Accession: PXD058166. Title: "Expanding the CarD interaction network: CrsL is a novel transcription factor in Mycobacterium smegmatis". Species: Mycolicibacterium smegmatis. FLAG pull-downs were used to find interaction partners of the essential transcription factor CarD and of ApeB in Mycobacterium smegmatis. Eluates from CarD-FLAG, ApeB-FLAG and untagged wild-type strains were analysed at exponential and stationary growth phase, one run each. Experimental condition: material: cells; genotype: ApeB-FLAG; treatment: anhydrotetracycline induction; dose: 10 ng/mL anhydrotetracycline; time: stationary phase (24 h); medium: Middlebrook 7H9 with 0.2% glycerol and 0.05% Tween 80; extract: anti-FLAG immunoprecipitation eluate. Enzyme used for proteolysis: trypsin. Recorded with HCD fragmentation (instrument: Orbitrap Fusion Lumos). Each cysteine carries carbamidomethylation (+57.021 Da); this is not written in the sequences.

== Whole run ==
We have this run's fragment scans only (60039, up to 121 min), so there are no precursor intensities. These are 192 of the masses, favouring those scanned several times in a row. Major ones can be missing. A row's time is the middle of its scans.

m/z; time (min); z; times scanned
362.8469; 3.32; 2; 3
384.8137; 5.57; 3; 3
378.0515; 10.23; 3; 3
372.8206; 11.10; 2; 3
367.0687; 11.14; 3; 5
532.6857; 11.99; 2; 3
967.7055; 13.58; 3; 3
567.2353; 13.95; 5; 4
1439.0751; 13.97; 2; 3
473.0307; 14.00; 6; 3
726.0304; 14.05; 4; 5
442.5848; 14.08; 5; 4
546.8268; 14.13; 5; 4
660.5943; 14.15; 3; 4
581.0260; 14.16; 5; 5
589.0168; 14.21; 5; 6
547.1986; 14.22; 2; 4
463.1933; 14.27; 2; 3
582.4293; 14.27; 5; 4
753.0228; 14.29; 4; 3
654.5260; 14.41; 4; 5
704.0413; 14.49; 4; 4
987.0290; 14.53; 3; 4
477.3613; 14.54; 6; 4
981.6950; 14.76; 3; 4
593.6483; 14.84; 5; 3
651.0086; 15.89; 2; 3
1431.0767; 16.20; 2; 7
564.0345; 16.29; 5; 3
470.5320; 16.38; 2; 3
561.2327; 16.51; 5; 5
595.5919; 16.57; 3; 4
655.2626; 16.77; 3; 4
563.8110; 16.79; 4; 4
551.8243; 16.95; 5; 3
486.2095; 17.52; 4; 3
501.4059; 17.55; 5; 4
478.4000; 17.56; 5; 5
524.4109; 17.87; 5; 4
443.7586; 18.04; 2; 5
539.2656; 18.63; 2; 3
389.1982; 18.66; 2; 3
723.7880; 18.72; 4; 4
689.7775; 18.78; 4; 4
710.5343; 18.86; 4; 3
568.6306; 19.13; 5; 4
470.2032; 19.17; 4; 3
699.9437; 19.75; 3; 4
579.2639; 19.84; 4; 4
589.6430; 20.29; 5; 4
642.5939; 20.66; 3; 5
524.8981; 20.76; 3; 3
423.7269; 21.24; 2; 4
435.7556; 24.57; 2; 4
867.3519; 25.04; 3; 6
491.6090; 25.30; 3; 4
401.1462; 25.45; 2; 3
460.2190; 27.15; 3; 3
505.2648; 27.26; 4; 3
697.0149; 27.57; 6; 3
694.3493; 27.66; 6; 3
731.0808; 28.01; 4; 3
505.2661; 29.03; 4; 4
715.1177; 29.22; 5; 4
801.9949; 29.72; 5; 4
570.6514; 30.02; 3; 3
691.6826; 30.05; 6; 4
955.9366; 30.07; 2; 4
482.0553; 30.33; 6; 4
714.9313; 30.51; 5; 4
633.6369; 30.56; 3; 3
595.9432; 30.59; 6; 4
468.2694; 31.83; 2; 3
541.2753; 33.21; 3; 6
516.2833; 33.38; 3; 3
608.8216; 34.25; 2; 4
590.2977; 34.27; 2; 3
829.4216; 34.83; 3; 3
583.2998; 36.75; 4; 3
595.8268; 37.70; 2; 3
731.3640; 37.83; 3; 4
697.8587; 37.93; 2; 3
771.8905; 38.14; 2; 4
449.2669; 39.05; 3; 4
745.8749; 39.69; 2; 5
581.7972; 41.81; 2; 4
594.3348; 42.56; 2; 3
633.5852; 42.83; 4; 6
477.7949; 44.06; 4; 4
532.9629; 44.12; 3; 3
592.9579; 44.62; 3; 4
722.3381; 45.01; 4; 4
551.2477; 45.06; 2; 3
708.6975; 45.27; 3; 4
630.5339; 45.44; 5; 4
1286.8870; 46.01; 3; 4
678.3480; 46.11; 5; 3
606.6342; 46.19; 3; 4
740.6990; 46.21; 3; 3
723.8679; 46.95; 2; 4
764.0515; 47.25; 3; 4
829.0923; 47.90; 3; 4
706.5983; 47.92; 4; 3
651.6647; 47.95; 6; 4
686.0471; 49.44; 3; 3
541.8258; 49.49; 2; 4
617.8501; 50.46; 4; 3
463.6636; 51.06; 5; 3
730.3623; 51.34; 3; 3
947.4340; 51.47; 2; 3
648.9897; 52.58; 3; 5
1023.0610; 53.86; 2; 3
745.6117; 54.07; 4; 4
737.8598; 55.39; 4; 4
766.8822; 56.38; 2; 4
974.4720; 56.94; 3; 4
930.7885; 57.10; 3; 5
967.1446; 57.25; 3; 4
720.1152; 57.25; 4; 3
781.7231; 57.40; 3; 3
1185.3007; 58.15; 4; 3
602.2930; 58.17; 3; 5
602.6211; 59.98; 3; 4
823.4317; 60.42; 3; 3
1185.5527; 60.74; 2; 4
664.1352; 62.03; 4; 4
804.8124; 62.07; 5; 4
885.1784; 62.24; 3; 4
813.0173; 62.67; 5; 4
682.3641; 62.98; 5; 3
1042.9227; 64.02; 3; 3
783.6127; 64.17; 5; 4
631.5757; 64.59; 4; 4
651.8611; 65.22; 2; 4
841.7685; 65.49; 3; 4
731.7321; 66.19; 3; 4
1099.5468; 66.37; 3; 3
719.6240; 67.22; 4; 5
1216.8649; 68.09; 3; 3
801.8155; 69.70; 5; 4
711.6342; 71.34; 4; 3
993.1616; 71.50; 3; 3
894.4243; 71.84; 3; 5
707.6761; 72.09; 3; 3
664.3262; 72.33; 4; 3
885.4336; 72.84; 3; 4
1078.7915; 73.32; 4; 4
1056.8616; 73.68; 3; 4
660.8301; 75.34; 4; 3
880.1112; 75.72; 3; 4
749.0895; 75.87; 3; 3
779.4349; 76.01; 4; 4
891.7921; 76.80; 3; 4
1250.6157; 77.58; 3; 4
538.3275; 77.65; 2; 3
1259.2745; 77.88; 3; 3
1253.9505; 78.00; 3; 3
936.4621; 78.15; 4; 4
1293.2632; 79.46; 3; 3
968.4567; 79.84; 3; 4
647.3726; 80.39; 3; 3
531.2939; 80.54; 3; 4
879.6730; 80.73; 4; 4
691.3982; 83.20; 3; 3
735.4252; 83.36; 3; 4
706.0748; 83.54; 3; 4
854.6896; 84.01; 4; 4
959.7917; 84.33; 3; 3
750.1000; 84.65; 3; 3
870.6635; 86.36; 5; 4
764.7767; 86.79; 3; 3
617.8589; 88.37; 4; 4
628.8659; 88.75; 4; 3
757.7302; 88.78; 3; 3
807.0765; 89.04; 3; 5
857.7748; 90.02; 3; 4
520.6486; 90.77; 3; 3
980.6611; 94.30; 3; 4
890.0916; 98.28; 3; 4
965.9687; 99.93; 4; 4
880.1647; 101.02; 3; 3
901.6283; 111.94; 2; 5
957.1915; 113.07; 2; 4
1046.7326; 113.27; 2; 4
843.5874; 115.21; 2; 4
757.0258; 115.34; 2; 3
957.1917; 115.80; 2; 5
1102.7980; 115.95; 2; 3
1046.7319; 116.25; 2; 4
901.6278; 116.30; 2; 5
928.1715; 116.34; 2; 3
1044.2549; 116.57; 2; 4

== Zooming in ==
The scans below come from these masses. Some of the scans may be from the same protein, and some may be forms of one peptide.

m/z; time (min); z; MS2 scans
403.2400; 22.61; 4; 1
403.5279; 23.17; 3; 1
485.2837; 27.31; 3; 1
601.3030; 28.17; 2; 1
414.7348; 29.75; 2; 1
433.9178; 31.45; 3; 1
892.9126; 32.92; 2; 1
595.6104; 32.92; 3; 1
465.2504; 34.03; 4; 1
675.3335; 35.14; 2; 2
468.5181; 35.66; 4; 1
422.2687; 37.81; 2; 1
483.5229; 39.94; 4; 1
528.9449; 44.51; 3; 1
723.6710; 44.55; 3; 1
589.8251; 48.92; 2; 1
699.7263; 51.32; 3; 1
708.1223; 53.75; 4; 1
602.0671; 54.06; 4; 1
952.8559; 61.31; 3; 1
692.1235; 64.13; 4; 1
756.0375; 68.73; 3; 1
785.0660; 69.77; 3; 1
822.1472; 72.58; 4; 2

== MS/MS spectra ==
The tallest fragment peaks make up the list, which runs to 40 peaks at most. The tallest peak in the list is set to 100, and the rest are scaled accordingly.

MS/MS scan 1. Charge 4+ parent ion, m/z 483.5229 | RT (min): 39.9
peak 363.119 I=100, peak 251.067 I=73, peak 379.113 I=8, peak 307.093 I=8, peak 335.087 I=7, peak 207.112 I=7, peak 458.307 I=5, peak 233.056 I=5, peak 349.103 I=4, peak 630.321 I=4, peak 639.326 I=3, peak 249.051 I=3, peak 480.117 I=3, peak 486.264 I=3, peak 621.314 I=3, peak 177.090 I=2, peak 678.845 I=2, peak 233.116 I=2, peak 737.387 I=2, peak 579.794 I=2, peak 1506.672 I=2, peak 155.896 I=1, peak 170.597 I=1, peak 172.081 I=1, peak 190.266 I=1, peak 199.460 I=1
Assignments: 458.31 = y4+, 639.33 = b11++, 737.39 = b13++, 579.79 = b10-H2O++, 630.32 = b11-H2O++, 678.85 = b12-H2O++
Candidates:
#1 DLLLEHRDPSTPVIIGR - 60%
#2 something unlisted - 40%
Source protein: Cobalamin biosynthesis protein cobIJ (MSMEG_3873, A0QZ26), if the peptide is right

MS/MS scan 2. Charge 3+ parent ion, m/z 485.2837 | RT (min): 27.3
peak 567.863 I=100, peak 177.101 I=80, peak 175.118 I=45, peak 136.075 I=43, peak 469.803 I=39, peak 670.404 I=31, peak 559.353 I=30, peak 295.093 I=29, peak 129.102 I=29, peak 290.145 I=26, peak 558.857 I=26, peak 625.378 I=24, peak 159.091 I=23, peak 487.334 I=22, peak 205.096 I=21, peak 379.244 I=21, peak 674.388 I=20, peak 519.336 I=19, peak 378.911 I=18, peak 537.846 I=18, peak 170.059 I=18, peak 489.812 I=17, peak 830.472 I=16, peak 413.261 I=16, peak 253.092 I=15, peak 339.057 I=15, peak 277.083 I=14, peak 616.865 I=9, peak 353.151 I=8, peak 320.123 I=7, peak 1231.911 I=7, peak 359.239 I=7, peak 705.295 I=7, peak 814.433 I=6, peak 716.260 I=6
Assignments: 175.12 = y1+, 413.26 = y7++, 469.80 = y8++, 519.34 = y9++, 567.86 = y10++, 378.91 = y10+++, 625.38 = y11++, 205.10 = b2+, 320.12 = b3+, 559.35 = y10-NH3++, 616.87 = y11-NH3++, 177.10 = a2+, 379.24 = y10+++ iso1
Candidates:
#1 GFDPVLGARPLRR - 99%
Source protein: ATP-dependent Clp protease ATP-binding subunit ClpC1 (clpC1, A0R574)

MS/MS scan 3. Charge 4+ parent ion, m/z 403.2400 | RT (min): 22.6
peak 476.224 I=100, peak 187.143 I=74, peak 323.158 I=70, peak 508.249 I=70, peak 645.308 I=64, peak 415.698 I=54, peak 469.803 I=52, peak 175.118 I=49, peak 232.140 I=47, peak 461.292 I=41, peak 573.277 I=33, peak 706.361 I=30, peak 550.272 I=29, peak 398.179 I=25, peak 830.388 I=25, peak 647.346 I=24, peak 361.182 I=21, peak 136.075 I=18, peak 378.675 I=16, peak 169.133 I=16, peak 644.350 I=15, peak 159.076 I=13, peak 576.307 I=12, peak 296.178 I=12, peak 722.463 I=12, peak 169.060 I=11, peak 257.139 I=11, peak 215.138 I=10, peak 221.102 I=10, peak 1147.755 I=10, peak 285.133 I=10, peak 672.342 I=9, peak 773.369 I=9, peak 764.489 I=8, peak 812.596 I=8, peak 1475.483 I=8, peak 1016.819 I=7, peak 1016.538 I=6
Relative to scan 2, the neutral mass is about 156.10 Da heavier. Recurring here: that scan's y1+ and y8++. Moved by the same mass: that scan's b3+ to 476.22 (b4+ here).
Assignments: 175.12 = y1+, 469.80 = y8++, 476.22 = b4+, 573.28 = b5+, 672.34 = b6+, 461.29 = y8-NH3++, 644.35 = a6+
Candidates:
#1 RGFDPVLGARPLRR - 90%
Source protein: ATP-dependent Clp protease ATP-binding subunit ClpC1 (clpC1, A0R574)
Probable second peptide in the scan: TIKGYTLGQHFEGR/4 at m/z 402.46, with 215.14 = b2+, 232.14 = y2+, 361.18 = y3+, 508.25 = y4+, 645.31 = y5+, 773.37 = y6+, 830.39 = y7+

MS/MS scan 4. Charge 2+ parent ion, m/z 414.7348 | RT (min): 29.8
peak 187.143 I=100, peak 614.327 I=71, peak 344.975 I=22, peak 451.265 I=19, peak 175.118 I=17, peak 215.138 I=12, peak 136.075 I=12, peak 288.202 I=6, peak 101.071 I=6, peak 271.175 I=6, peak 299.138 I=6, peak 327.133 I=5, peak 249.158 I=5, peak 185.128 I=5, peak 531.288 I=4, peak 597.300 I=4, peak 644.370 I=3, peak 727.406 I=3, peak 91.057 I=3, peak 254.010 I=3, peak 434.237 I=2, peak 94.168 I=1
Assignments: nothing assigned
Candidates: unidentified

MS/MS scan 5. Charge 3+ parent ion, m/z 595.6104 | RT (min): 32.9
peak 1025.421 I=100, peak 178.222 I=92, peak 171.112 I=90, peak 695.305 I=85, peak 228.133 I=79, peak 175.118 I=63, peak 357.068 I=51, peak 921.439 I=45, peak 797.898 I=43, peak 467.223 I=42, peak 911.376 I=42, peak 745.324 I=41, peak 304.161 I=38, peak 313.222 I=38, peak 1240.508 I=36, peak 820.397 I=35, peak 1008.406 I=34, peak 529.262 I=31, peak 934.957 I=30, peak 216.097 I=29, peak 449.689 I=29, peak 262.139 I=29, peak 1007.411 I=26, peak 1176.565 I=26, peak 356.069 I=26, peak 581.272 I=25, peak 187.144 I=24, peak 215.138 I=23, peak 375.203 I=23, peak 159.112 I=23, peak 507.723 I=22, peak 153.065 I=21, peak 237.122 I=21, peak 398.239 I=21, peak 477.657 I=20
Assignments: 175.12 = y1+, 304.16 = y2+, 467.22 = y3+, 581.27 = y4+, 695.31 = y5+, 911.38 = y7+, 1025.42 = y9+, 1240.51 = y11+, 171.11 = b2+, 228.13 = b3+, 398.24 = b5+, 1007.41 = y9-H2O+, 1008.41 = y9-NH3+, 216.10 = int(SQ), 375.20 = int(GLGF)
Candidates:
#1 AVGLGFSQGGSENNYER - 99%
Source protein: ATP-dependent Clp protease ATP-binding subunit ClpC1 (clpC1, A0R574)

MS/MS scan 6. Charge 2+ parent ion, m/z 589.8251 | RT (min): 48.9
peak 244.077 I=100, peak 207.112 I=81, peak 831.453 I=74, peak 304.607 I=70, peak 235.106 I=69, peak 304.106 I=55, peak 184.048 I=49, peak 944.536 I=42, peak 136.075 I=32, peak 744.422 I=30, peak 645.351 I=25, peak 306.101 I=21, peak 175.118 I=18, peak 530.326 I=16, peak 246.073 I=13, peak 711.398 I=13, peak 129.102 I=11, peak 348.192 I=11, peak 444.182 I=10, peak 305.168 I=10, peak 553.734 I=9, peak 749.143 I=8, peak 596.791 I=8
Assignments: 175.12 = y1+, 530.33 = y4+, 645.35 = y5+, 744.42 = y6+, 831.45 = y7+, 944.54 = y8+, 235.11 = b2+, 348.19 = b3+, 207.11 = a2+, 136.08 = immonium Y
Candidates:
#1 AYLSVDEIIR - 99%
Source protein: Pyruvate carboxylase (pca, I7G857)

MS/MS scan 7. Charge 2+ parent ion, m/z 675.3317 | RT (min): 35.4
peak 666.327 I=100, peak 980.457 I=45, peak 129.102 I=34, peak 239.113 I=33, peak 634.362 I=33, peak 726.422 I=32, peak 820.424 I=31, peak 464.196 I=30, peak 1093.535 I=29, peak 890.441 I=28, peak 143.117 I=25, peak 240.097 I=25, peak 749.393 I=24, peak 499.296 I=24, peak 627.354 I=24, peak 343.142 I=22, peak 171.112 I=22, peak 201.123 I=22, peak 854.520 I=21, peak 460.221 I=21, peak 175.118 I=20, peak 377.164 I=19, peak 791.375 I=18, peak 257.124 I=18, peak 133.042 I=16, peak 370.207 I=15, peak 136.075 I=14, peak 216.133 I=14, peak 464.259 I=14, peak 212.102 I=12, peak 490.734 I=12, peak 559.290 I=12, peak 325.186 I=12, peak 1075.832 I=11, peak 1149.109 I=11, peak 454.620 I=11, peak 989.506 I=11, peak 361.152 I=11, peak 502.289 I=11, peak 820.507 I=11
Assignments: 175.12 = y1+, 464.26 = y4+, 634.36 = y6+, 749.39 = y7+, 820.42 = y8+, 980.46 = y9+, 490.73 = y9++, 1093.54 = y10+, 257.12 = b2+, 370.21 = b3+, 239.11 = b2-H2O+, 240.10 = b2-NH3+, 666.33 = precursor-H2O++, 143.12 = int(AV-CO), 171.11 = int(AV), 133.04 = immonium C(cam)
Candidates:
#1 QQICADAVAFAR - 90%
Source protein: Pyruvate carboxylase (pca, I7G857)

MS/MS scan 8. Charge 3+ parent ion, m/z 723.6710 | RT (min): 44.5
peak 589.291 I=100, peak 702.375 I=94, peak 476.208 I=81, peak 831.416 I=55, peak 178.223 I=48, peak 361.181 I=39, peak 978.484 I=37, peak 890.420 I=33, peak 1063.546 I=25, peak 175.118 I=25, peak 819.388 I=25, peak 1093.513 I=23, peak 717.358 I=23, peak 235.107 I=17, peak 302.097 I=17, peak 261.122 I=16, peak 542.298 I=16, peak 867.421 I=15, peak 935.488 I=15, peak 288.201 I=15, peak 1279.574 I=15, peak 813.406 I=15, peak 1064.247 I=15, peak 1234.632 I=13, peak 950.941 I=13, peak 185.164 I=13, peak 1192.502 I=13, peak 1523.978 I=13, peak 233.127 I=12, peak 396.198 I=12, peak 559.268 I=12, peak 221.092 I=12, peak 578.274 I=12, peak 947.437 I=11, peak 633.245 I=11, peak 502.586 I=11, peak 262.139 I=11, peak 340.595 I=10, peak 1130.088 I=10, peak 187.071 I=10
Assignments: 175.12 = y1+, 361.18 = y3+, 476.21 = y4+, 589.29 = y5+, 702.38 = y6+, 831.42 = y7+, 978.48 = y8+, 1093.51 = y9+, 1279.57 = y11+, 559.27 = b5+, 819.39 = b7+, 890.42 = b8+, 947.44 = b9+, 813.41 = y7-H2O+, 187.07 = int(GE), 233.13 = int(PY-CO), 235.11 = int(YA), 261.12 = int(PY), 302.10 = int(GED), 633.25 = int(PYAGED)
Candidates:
#1 VSKEDPYAGEDFELLDADR - 99%
Source protein: Alpha/beta hydrolase fold protein (MSMEI_1538, I7G4B5)

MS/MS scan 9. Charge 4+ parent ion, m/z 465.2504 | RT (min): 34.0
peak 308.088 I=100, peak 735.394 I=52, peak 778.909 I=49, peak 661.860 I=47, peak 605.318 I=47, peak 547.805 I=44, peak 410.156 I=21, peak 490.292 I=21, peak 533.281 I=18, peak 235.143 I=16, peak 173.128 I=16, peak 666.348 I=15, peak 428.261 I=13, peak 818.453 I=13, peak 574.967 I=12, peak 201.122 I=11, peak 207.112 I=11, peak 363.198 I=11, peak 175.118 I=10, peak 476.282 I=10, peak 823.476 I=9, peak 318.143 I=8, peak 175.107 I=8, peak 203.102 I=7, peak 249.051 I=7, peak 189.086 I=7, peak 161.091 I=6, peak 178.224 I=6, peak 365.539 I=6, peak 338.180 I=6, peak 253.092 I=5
Assignments: 175.12 = y1+, 363.20 = y3+, 476.28 = y4+, 823.48 = y7+, 490.29 = y8++, 547.81 = y9++, 365.54 = y9+++, 605.32 = y10++, 661.86 = y11++, 735.39 = y12++, 778.91 = y13++, 201.12 = b2+, 173.13 = a2+, 161.09 = int(TS-CO), 175.11 = int(TT-CO), 189.09 = int(TS), 203.10 = int(TT)
Candidates:
#1 VTTSFIDDRPHLLTSR - 99%
Source protein: Pyruvate carboxylase (pca, I7G857)

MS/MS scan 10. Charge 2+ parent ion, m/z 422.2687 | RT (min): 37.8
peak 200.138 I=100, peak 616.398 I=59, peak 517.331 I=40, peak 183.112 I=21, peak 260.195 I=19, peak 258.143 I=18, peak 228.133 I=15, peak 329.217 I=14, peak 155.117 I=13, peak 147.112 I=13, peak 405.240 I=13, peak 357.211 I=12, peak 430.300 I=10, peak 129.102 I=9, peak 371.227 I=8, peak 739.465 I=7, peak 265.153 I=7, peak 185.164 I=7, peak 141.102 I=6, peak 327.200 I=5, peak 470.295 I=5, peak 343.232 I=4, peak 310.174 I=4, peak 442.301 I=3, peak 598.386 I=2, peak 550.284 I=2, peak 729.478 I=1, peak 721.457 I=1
Assignments: 147.11 = y1+, 260.20 = y2+, 430.30 = y4+, 517.33 = y5+, 616.40 = y6+, 729.48 = y7+, 228.13 = b2+, 327.20 = b3+, 129.10 = y1-H2O+, 598.39 = y6-H2O+, 310.17 = b3-NH3+, 200.14 = a2+, 258.14 = int(SGL), 357.21 = int(LVSG), 371.23 = int(SGLI)
Candidates:
#1 NLVSGLIK - 99%
Source protein: Decaprenyl-phosphate phosphoribosyltransferase (MSMEG_6401, A0R626)

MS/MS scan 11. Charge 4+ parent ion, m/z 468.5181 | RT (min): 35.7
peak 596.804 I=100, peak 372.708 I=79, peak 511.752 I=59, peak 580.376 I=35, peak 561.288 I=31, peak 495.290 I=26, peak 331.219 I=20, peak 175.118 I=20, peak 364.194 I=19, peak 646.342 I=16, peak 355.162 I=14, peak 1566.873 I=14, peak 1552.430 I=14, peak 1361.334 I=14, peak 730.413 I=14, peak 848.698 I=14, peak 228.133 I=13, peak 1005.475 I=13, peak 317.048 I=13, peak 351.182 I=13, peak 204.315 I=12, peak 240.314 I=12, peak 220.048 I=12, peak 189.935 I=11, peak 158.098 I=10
Assignments: 175.12 = y1+, 331.22 = y2+, 372.71 = y6++, 511.75 = y8++, 561.29 = y9++, 596.80 = y10++, 646.34 = y11++, 580.38 = b6+, 364.19 = y6-NH3++, 1005.48 = y8-NH3+
Candidates:
#1 LKAPGLVAVYDQGLDRR - 90%
Source protein: non-specific serine/threonine protein kinase (pknL, I7FGQ4)

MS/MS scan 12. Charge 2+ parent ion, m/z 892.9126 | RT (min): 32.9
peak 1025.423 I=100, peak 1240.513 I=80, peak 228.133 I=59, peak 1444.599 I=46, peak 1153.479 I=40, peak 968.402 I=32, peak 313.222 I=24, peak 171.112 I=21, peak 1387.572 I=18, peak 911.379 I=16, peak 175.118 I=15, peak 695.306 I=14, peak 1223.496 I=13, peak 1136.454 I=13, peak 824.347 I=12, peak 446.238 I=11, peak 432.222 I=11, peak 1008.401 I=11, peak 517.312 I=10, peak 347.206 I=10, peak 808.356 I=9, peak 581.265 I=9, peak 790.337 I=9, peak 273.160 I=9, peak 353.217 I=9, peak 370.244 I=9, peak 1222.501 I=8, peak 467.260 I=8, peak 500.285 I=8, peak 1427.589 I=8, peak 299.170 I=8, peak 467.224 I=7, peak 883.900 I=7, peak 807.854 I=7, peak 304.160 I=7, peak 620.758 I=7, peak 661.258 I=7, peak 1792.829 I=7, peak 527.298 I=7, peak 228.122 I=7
The same neutral mass as scan 5, in a different charge state and at about the same time. The peaks in common include that scan's y1+, y2+, y3+, y4+, y5+, y7+, y9+ and y11+.
Assignments: 175.12 = y1+, 304.16 = y2+, 467.22 = y3+, 581.27 = y4+, 695.31 = y5+, 824.35 = y6+, 911.38 = y7+, 968.40 = y8+, 1025.42 = y9+, 1153.48 = y10+, 1240.51 = y11+, 620.76 = y11++, 1387.57 = y12+, 1444.60 = y13+, 807.85 = y15++, 171.11 = b2+, 228.13 = b3+, 1008.40 = y9-NH3+, 1136.45 = y10-NH3+, 1222.50 = y11-H2O+, 1223.50 = y11-NH3+, 527.30 = b6-H2O+, 883.90 = precursor-H2O++, 808.36 = y15++ iso1
Candidates:
#1 AVGLGFSQGGSENNYER - 99%
Source protein: ATP-dependent Clp protease ATP-binding subunit ClpC1 (clpC1, A0R574)

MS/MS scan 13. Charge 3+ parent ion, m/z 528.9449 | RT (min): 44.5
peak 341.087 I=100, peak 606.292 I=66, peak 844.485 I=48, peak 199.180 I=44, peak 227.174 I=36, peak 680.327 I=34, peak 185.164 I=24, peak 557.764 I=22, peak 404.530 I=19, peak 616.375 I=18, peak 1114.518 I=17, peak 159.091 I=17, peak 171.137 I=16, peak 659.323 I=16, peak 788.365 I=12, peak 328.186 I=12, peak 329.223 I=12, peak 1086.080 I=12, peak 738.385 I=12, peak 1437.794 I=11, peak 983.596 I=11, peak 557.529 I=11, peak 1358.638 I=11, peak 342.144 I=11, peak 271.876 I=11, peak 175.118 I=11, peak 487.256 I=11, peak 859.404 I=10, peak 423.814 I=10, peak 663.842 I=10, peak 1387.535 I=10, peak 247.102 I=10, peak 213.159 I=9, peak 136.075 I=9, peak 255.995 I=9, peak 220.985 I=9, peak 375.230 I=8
Assignments: 175.12 = y1+, 659.32 = y5+, 788.37 = y6+, 859.40 = y7+, 1114.52 = y10+, 557.76 = y10++, 606.29 = y11++, 404.53 = y11+++, 1358.64 = y12+, 227.17 = b2+, 199.18 = a2+
Candidates:
#1 LLFPGPTAEFEAHR - 99%
Source protein: Pyruvate carboxylase (pca, I7G857)

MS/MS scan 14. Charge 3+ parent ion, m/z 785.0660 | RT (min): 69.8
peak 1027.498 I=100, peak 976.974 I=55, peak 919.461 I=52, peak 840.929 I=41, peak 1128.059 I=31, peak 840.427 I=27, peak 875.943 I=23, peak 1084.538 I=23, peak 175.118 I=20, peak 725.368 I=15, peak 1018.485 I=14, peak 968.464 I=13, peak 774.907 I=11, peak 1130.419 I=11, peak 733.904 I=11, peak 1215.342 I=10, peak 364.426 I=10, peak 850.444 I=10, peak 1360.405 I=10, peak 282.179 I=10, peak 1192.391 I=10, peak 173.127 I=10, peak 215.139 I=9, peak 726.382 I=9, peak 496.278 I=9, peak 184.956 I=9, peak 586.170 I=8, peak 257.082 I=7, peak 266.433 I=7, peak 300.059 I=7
Assignments: 175.12 = y1+, 725.37 = y13++, 774.91 = y14++, 840.43 = y15++, 875.94 = y16++, 919.46 = y17++, 976.97 = y18++, 1027.50 = y19++, 968.46 = y18-NH3++, 1018.49 = y19-H2O++, 282.18 = b3-H2O+, 215.14 = int(IT), 840.93 = y15++ iso1
Candidates:
#1 VSITDSAMVAAATLADRYINDR - 90%
Source protein: ATP-dependent Clp protease ATP-binding subunit ClpC1 (clpC1, A0R574)

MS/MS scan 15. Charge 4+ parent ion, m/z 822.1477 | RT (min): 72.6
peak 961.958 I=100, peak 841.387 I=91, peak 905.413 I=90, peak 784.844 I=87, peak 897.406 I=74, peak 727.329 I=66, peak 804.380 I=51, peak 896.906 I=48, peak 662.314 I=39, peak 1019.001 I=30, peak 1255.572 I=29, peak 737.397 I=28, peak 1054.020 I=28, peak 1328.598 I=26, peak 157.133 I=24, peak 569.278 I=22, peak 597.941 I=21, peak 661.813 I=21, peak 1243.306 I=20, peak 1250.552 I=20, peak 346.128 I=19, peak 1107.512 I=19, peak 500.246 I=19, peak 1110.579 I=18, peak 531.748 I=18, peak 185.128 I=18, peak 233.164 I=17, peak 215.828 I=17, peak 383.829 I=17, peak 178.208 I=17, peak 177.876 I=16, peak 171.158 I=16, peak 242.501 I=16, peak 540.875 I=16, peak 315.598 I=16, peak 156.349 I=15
Assignments: 737.40 = y6+, 661.81 = y11++, 727.33 = y12++, 784.84 = y13++, 841.39 = y14++, 905.41 = y15++, 961.96 = y16++, 1054.02 = y18++, 1328.60 = y23++, 804.38 = y28++++, 185.13 = b2+, 1250.55 = b12+, 896.91 = y15-NH3++, 500.25 = b5-NH3+, 157.13 = a2+, 897.41 = y15-NH3++ iso1
Candidates:
#1 ALANFLFGDDDALIQIDMGEFHDRFTASR - 90%
Source protein: ATP-dependent Clp protease ATP-binding subunit ClpC1 (clpC1, A0R574)

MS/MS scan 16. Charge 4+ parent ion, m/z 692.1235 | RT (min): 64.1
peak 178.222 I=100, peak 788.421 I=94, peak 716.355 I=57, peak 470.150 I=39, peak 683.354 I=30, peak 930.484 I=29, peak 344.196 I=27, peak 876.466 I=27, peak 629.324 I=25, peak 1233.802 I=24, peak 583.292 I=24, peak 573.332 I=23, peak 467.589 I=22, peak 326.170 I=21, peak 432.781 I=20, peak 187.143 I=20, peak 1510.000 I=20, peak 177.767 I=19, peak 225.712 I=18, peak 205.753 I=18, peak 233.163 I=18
Assignments: 629.32 = y7+, 716.36 = y8+, 930.48 = y10+, 583.29 = b11++, 683.35 = b13++, 788.42 = b15++
Candidates:
#1 DGKDEIIHSVAVTPLFLTLSGGGPDVK - 60%
#2 something unlisted - 40%
Source protein: Catalase (MSMEI_6052, I7FUD1), if the peptide is right

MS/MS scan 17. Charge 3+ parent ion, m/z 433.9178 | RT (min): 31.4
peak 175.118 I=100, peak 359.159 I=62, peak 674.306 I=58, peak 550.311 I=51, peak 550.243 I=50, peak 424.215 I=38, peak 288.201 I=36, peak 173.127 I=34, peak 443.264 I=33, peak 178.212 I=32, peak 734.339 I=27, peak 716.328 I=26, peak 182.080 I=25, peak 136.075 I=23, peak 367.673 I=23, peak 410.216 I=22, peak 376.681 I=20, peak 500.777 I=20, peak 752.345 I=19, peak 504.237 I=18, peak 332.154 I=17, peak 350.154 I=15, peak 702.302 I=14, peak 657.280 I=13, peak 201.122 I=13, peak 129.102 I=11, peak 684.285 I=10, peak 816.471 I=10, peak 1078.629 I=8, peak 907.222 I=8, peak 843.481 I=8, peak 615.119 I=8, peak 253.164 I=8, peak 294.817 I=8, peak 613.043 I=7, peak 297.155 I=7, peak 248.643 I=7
Assignments: 175.12 = y1+, 288.20 = y2+, 443.26 = y8++, 500.78 = y9++, 550.31 = y10++, 201.12 = b2+, 173.13 = a2+
Candidates:
#1 SLVDLSGSRPLR - 90%
Source protein: Phosphomannomutase/phosphoglucomutase (MSMEG_1834, A0QTG6)

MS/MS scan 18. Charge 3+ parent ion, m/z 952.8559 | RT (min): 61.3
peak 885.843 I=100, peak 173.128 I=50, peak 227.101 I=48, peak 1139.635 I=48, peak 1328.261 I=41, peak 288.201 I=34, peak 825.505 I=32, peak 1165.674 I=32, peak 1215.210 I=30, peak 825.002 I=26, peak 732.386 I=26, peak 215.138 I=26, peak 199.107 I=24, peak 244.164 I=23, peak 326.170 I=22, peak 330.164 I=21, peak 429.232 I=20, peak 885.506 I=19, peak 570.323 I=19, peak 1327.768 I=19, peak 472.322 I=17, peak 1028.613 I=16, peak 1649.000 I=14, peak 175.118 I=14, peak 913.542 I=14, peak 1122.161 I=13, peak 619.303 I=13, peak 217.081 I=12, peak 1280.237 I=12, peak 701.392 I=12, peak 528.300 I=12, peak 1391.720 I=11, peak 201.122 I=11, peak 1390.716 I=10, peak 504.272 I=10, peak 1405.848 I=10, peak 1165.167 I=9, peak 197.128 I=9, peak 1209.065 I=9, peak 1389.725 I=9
Assignments: 175.12 = y1+, 288.20 = y2+, 472.32 = y4+, 701.39 = y6+, 913.54 = y8+, 1139.64 = y10+, 570.32 = y10++, 217.08 = b2+, 330.16 = b3+, 429.23 = b4+, 528.30 = b5+, 326.17 = int(PEV)
Candidates:
#1 SELVVVGGAGHLVQLEEPEVINDALIR - 90%
Source protein: Alpha/beta hydrolase fold protein (MSMEI_1538, I7G4B5)

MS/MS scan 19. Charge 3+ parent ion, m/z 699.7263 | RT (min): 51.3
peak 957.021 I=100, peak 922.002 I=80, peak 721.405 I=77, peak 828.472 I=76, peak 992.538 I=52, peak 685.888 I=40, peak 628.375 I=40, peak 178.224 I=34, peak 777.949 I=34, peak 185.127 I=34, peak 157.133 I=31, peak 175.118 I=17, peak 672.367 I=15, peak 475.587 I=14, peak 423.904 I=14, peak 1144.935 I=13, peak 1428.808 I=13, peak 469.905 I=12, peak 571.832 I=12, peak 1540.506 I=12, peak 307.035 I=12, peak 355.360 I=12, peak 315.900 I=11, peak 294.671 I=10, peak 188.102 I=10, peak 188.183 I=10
Assignments: 175.12 = y1+, 571.83 = y10++, 628.38 = y11++, 685.89 = y12++, 721.41 = y13++, 777.95 = y14++, 828.47 = y15++, 957.02 = y18++, 992.54 = y19++, 185.13 = b2+, 157.13 = a2+
Candidates:
#1 IAAGETLADLGLSQDRLVVR - 90%
Source protein: Pyruvate carboxylase (pca, I7G857)

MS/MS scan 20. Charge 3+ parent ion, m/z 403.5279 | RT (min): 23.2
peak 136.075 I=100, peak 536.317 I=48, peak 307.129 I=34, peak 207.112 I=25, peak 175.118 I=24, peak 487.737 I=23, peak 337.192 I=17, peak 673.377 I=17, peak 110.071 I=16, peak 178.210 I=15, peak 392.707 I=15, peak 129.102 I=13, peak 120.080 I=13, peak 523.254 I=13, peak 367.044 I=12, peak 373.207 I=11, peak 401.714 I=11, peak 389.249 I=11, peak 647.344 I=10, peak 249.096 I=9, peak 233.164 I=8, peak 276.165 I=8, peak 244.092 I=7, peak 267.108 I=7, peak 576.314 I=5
Assignments: 175.12 = y1+, 276.17 = y2+, 389.25 = y3+, 536.32 = y4+, 673.38 = y5+, 337.19 = y5++, 401.71 = y6++, 487.74 = y8++, 523.25 = y9++, 392.71 = y6-H2O++, 207.11 = a2+, 244.09 = int(AGD), 249.10 = int(EH-H2O), 267.11 = int(EH), 110.07 = immonium H, 120.08 = immonium F, 136.08 = immonium Y
Candidates:
#1 YAGDEHFLTR - 99%
Source protein: non-specific serine/threonine protein kinase (pknL, I7FGQ4)

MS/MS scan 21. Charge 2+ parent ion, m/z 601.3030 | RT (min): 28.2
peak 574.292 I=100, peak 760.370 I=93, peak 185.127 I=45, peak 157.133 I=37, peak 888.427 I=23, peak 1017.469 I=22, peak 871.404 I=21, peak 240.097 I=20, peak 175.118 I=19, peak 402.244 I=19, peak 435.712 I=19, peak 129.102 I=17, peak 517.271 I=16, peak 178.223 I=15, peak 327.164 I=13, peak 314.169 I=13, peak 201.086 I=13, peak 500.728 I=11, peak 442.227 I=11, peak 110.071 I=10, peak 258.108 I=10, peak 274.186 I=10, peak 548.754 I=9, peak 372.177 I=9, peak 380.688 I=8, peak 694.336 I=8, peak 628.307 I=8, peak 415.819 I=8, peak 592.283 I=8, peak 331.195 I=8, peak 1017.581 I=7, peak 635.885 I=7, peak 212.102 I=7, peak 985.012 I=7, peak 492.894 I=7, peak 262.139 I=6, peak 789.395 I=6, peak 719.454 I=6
Assignments: 175.12 = y1+, 274.19 = y2+, 402.24 = y3+, 517.27 = y4+, 574.29 = y5+, 760.37 = y6+, 380.69 = y6++, 888.43 = y7+, 1017.47 = y8+, 185.13 = b2+, 314.17 = b3+, 442.23 = b4+, 628.31 = b5+, 372.18 = y6-NH3++, 871.40 = y7-NH3+, 435.71 = y7-H2O++, 500.73 = y8-NH3++, 157.13 = a2+, 201.09 = int(AE), 240.10 = int(EQ-H2O), 258.11 = int(EQ)
Candidates:
#1 LAEQWGDQVR - 99%
Source protein: Alpha/beta hydrolase fold protein (MSMEI_1538, I7G4B5)

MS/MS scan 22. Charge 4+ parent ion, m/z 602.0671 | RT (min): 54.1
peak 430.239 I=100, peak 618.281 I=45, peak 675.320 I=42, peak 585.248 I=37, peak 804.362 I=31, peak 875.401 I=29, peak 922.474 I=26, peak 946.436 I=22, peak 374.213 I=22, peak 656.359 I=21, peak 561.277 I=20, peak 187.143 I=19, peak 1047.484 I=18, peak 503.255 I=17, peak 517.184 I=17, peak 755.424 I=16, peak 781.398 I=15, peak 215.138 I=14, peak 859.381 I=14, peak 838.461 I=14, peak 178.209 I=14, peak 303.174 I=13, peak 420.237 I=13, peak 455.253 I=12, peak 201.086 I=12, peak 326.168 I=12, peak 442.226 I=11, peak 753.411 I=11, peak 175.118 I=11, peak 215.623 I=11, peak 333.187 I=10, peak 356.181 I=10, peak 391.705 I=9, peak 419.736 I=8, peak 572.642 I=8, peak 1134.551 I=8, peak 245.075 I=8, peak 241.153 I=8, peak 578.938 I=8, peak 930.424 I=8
Assignments: 175.12 = y1+, 303.17 = y3+, 374.21 = y4+, 503.26 = y5+, 618.28 = y6+, 922.47 = b7+, 1134.55 = b9+, 781.40 = b13++, 326.17 = int(LPD)
Candidates:
#1 YINDRFLPDKAIDLIDEAGAR - 90%
Source protein: ATP-dependent Clp protease ATP-binding subunit ClpC1 (clpC1, A0R574)
Probable second peptide in the scan: LTDLAAAVTAAENMPSAR/3 at m/z 601.31, with 215.14 = b2+, 333.19 = y3+, 430.24 = y4+, 561.28 = y5+, 656.36 = b7+, 675.32 = y6+, 755.42 = b8+, 804.36 = y7+, 875.40 = y8+, 946.44 = y9+, 1047.48 = y10+

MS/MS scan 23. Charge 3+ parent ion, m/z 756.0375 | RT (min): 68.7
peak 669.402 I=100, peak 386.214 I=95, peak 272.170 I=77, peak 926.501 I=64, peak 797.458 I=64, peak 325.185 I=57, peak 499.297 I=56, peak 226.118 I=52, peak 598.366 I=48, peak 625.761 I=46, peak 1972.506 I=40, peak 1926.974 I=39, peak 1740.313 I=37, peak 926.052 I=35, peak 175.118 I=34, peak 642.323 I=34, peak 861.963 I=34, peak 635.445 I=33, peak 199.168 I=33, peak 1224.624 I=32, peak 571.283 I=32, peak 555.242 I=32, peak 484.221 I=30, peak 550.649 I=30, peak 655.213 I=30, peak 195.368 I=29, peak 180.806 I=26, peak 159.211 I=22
Assignments: 175.12 = y1+, 272.17 = y2+, 386.21 = y3+, 499.30 = y4+, 598.37 = y5+, 669.40 = y6+, 797.46 = y7+, 926.50 = y8+, 325.19 = int(LNP)
Candidates:
#1 EAESAFGDASVYLEQAVLNPR - 90%
Source protein: Pyruvate carboxylase (pca, I7G857)

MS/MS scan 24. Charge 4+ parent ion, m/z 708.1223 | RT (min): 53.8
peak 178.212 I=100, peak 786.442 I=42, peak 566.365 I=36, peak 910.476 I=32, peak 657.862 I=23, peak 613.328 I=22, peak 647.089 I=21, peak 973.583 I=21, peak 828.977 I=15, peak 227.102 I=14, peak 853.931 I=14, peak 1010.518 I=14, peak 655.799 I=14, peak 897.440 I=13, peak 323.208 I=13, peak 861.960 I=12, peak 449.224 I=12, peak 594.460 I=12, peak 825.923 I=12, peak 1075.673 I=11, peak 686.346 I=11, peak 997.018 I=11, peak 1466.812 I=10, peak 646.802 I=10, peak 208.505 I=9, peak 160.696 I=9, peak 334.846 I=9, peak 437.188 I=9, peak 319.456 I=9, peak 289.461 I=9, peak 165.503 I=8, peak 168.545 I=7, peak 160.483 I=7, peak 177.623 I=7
Assignments: 897.44 = y9+, 449.22 = y9++, 1010.52 = y10+, 828.98 = y16++, 647.09 = y24++++, 655.80 = b11++, 853.93 = b15++, 910.48 = b16++, 613.33 = y7-H2O+, 646.80 = b11-H2O++
Candidates:
#1 MLNHNYIGTEHILLGLIHEGEGVAAK - 60%
#2 something unlisted - 40%
Source protein: ATP-dependent Clp protease ATP-binding subunit ClpC1 (clpC1, A0R574), if the peptide is right

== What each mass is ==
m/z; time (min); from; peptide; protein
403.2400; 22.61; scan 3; RGFDPVLGARPLRR; clpC1
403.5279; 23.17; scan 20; YAGDEHFLTR; pknL
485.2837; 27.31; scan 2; GFDPVLGARPLRR; clpC1
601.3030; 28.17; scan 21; LAEQWGDQVR; Alpha/beta hydrolase fold protein (I7G4B5)
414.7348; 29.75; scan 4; unassigned; -
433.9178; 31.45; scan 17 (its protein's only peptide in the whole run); SLVDLSGSRPLR; Phosphomannomutase/phosphoglucomutase (A0QTG6) (rests on one peptide)
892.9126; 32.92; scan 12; AVGLGFSQGGSENNYER; clpC1
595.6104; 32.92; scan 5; AVGLGFSQGGSENNYER; clpC1
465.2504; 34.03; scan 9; VTTSFIDDRPHLLTSR; pca
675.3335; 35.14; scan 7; QQICADAVAFAR; pca
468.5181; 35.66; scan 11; LKAPGLVAVYDQGLDRR; pknL
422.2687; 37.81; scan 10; NLVSGLIK; MSMEG_6401
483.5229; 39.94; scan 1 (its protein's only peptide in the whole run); DLLLEHRDPSTPVIIGR (uncertain); Cobalamin biosynthesis protein cobIJ (A0QZ26), if the peptide is right (rests on one peptide)
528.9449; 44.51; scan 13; LLFPGPTAEFEAHR; pca
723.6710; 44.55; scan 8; VSKEDPYAGEDFELLDADR; Alpha/beta hydrolase fold protein (I7G4B5)
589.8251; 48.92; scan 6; AYLSVDEIIR; pca
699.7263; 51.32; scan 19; IAAGETLADLGLSQDRLVVR; pca
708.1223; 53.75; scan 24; MLNHNYIGTEHILLGLIHEGEGVAAK (uncertain); clpC1, if the peptide is right
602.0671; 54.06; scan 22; YINDRFLPDKAIDLIDEAGAR; clpC1
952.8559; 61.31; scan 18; SELVVVGGAGHLVQLEEPEVINDALIR; Alpha/beta hydrolase fold protein (I7G4B5)
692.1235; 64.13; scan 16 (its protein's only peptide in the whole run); DGKDEIIHSVAVTPLFLTLSGGGPDVK (uncertain); Catalase (I7FUD1), if the peptide is right (rests on one peptide)
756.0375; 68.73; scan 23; EAESAFGDASVYLEQAVLNPR; pca
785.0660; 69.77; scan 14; VSITDSAMVAAATLADRYINDR; clpC1
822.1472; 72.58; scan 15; ALANFLFGDDDALIQIDMGEFHDRFTASR; clpC1

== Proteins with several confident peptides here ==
- Scans 2, 3, 5, 12, 14, 15 and 22: 6 peptides of ATP-dependent Clp protease ATP-binding subunit ClpC1 (clpC1, A0R574). These scans cover residues 372-409, 565-593, 676-692 and 762-775 of its 848 residues. Scan 24 may belong here too.
- Scans 6, 7, 9, 13, 19 and 23: 6 peptides of Pyruvate carboxylase (pca, I7G857). These scans cover residues 60-69, 187-207, 253-264, 315-334, 439-454 and 961-974 of its 1127 residues.
- Scans 8, 18 and 21: 3 peptides of Alpha/beta hydrolase fold protein (MSMEI_1538, I7G4B5). These scans cover residues 32-50, 96-105 and 310-336 of its 361 residues.
- Scans 11 and 20: 2 peptides of non-specific serine/threonine protein kinase (pknL, I7FGQ4). These scans cover residues 55-64 and 75-91 of its 425 residues.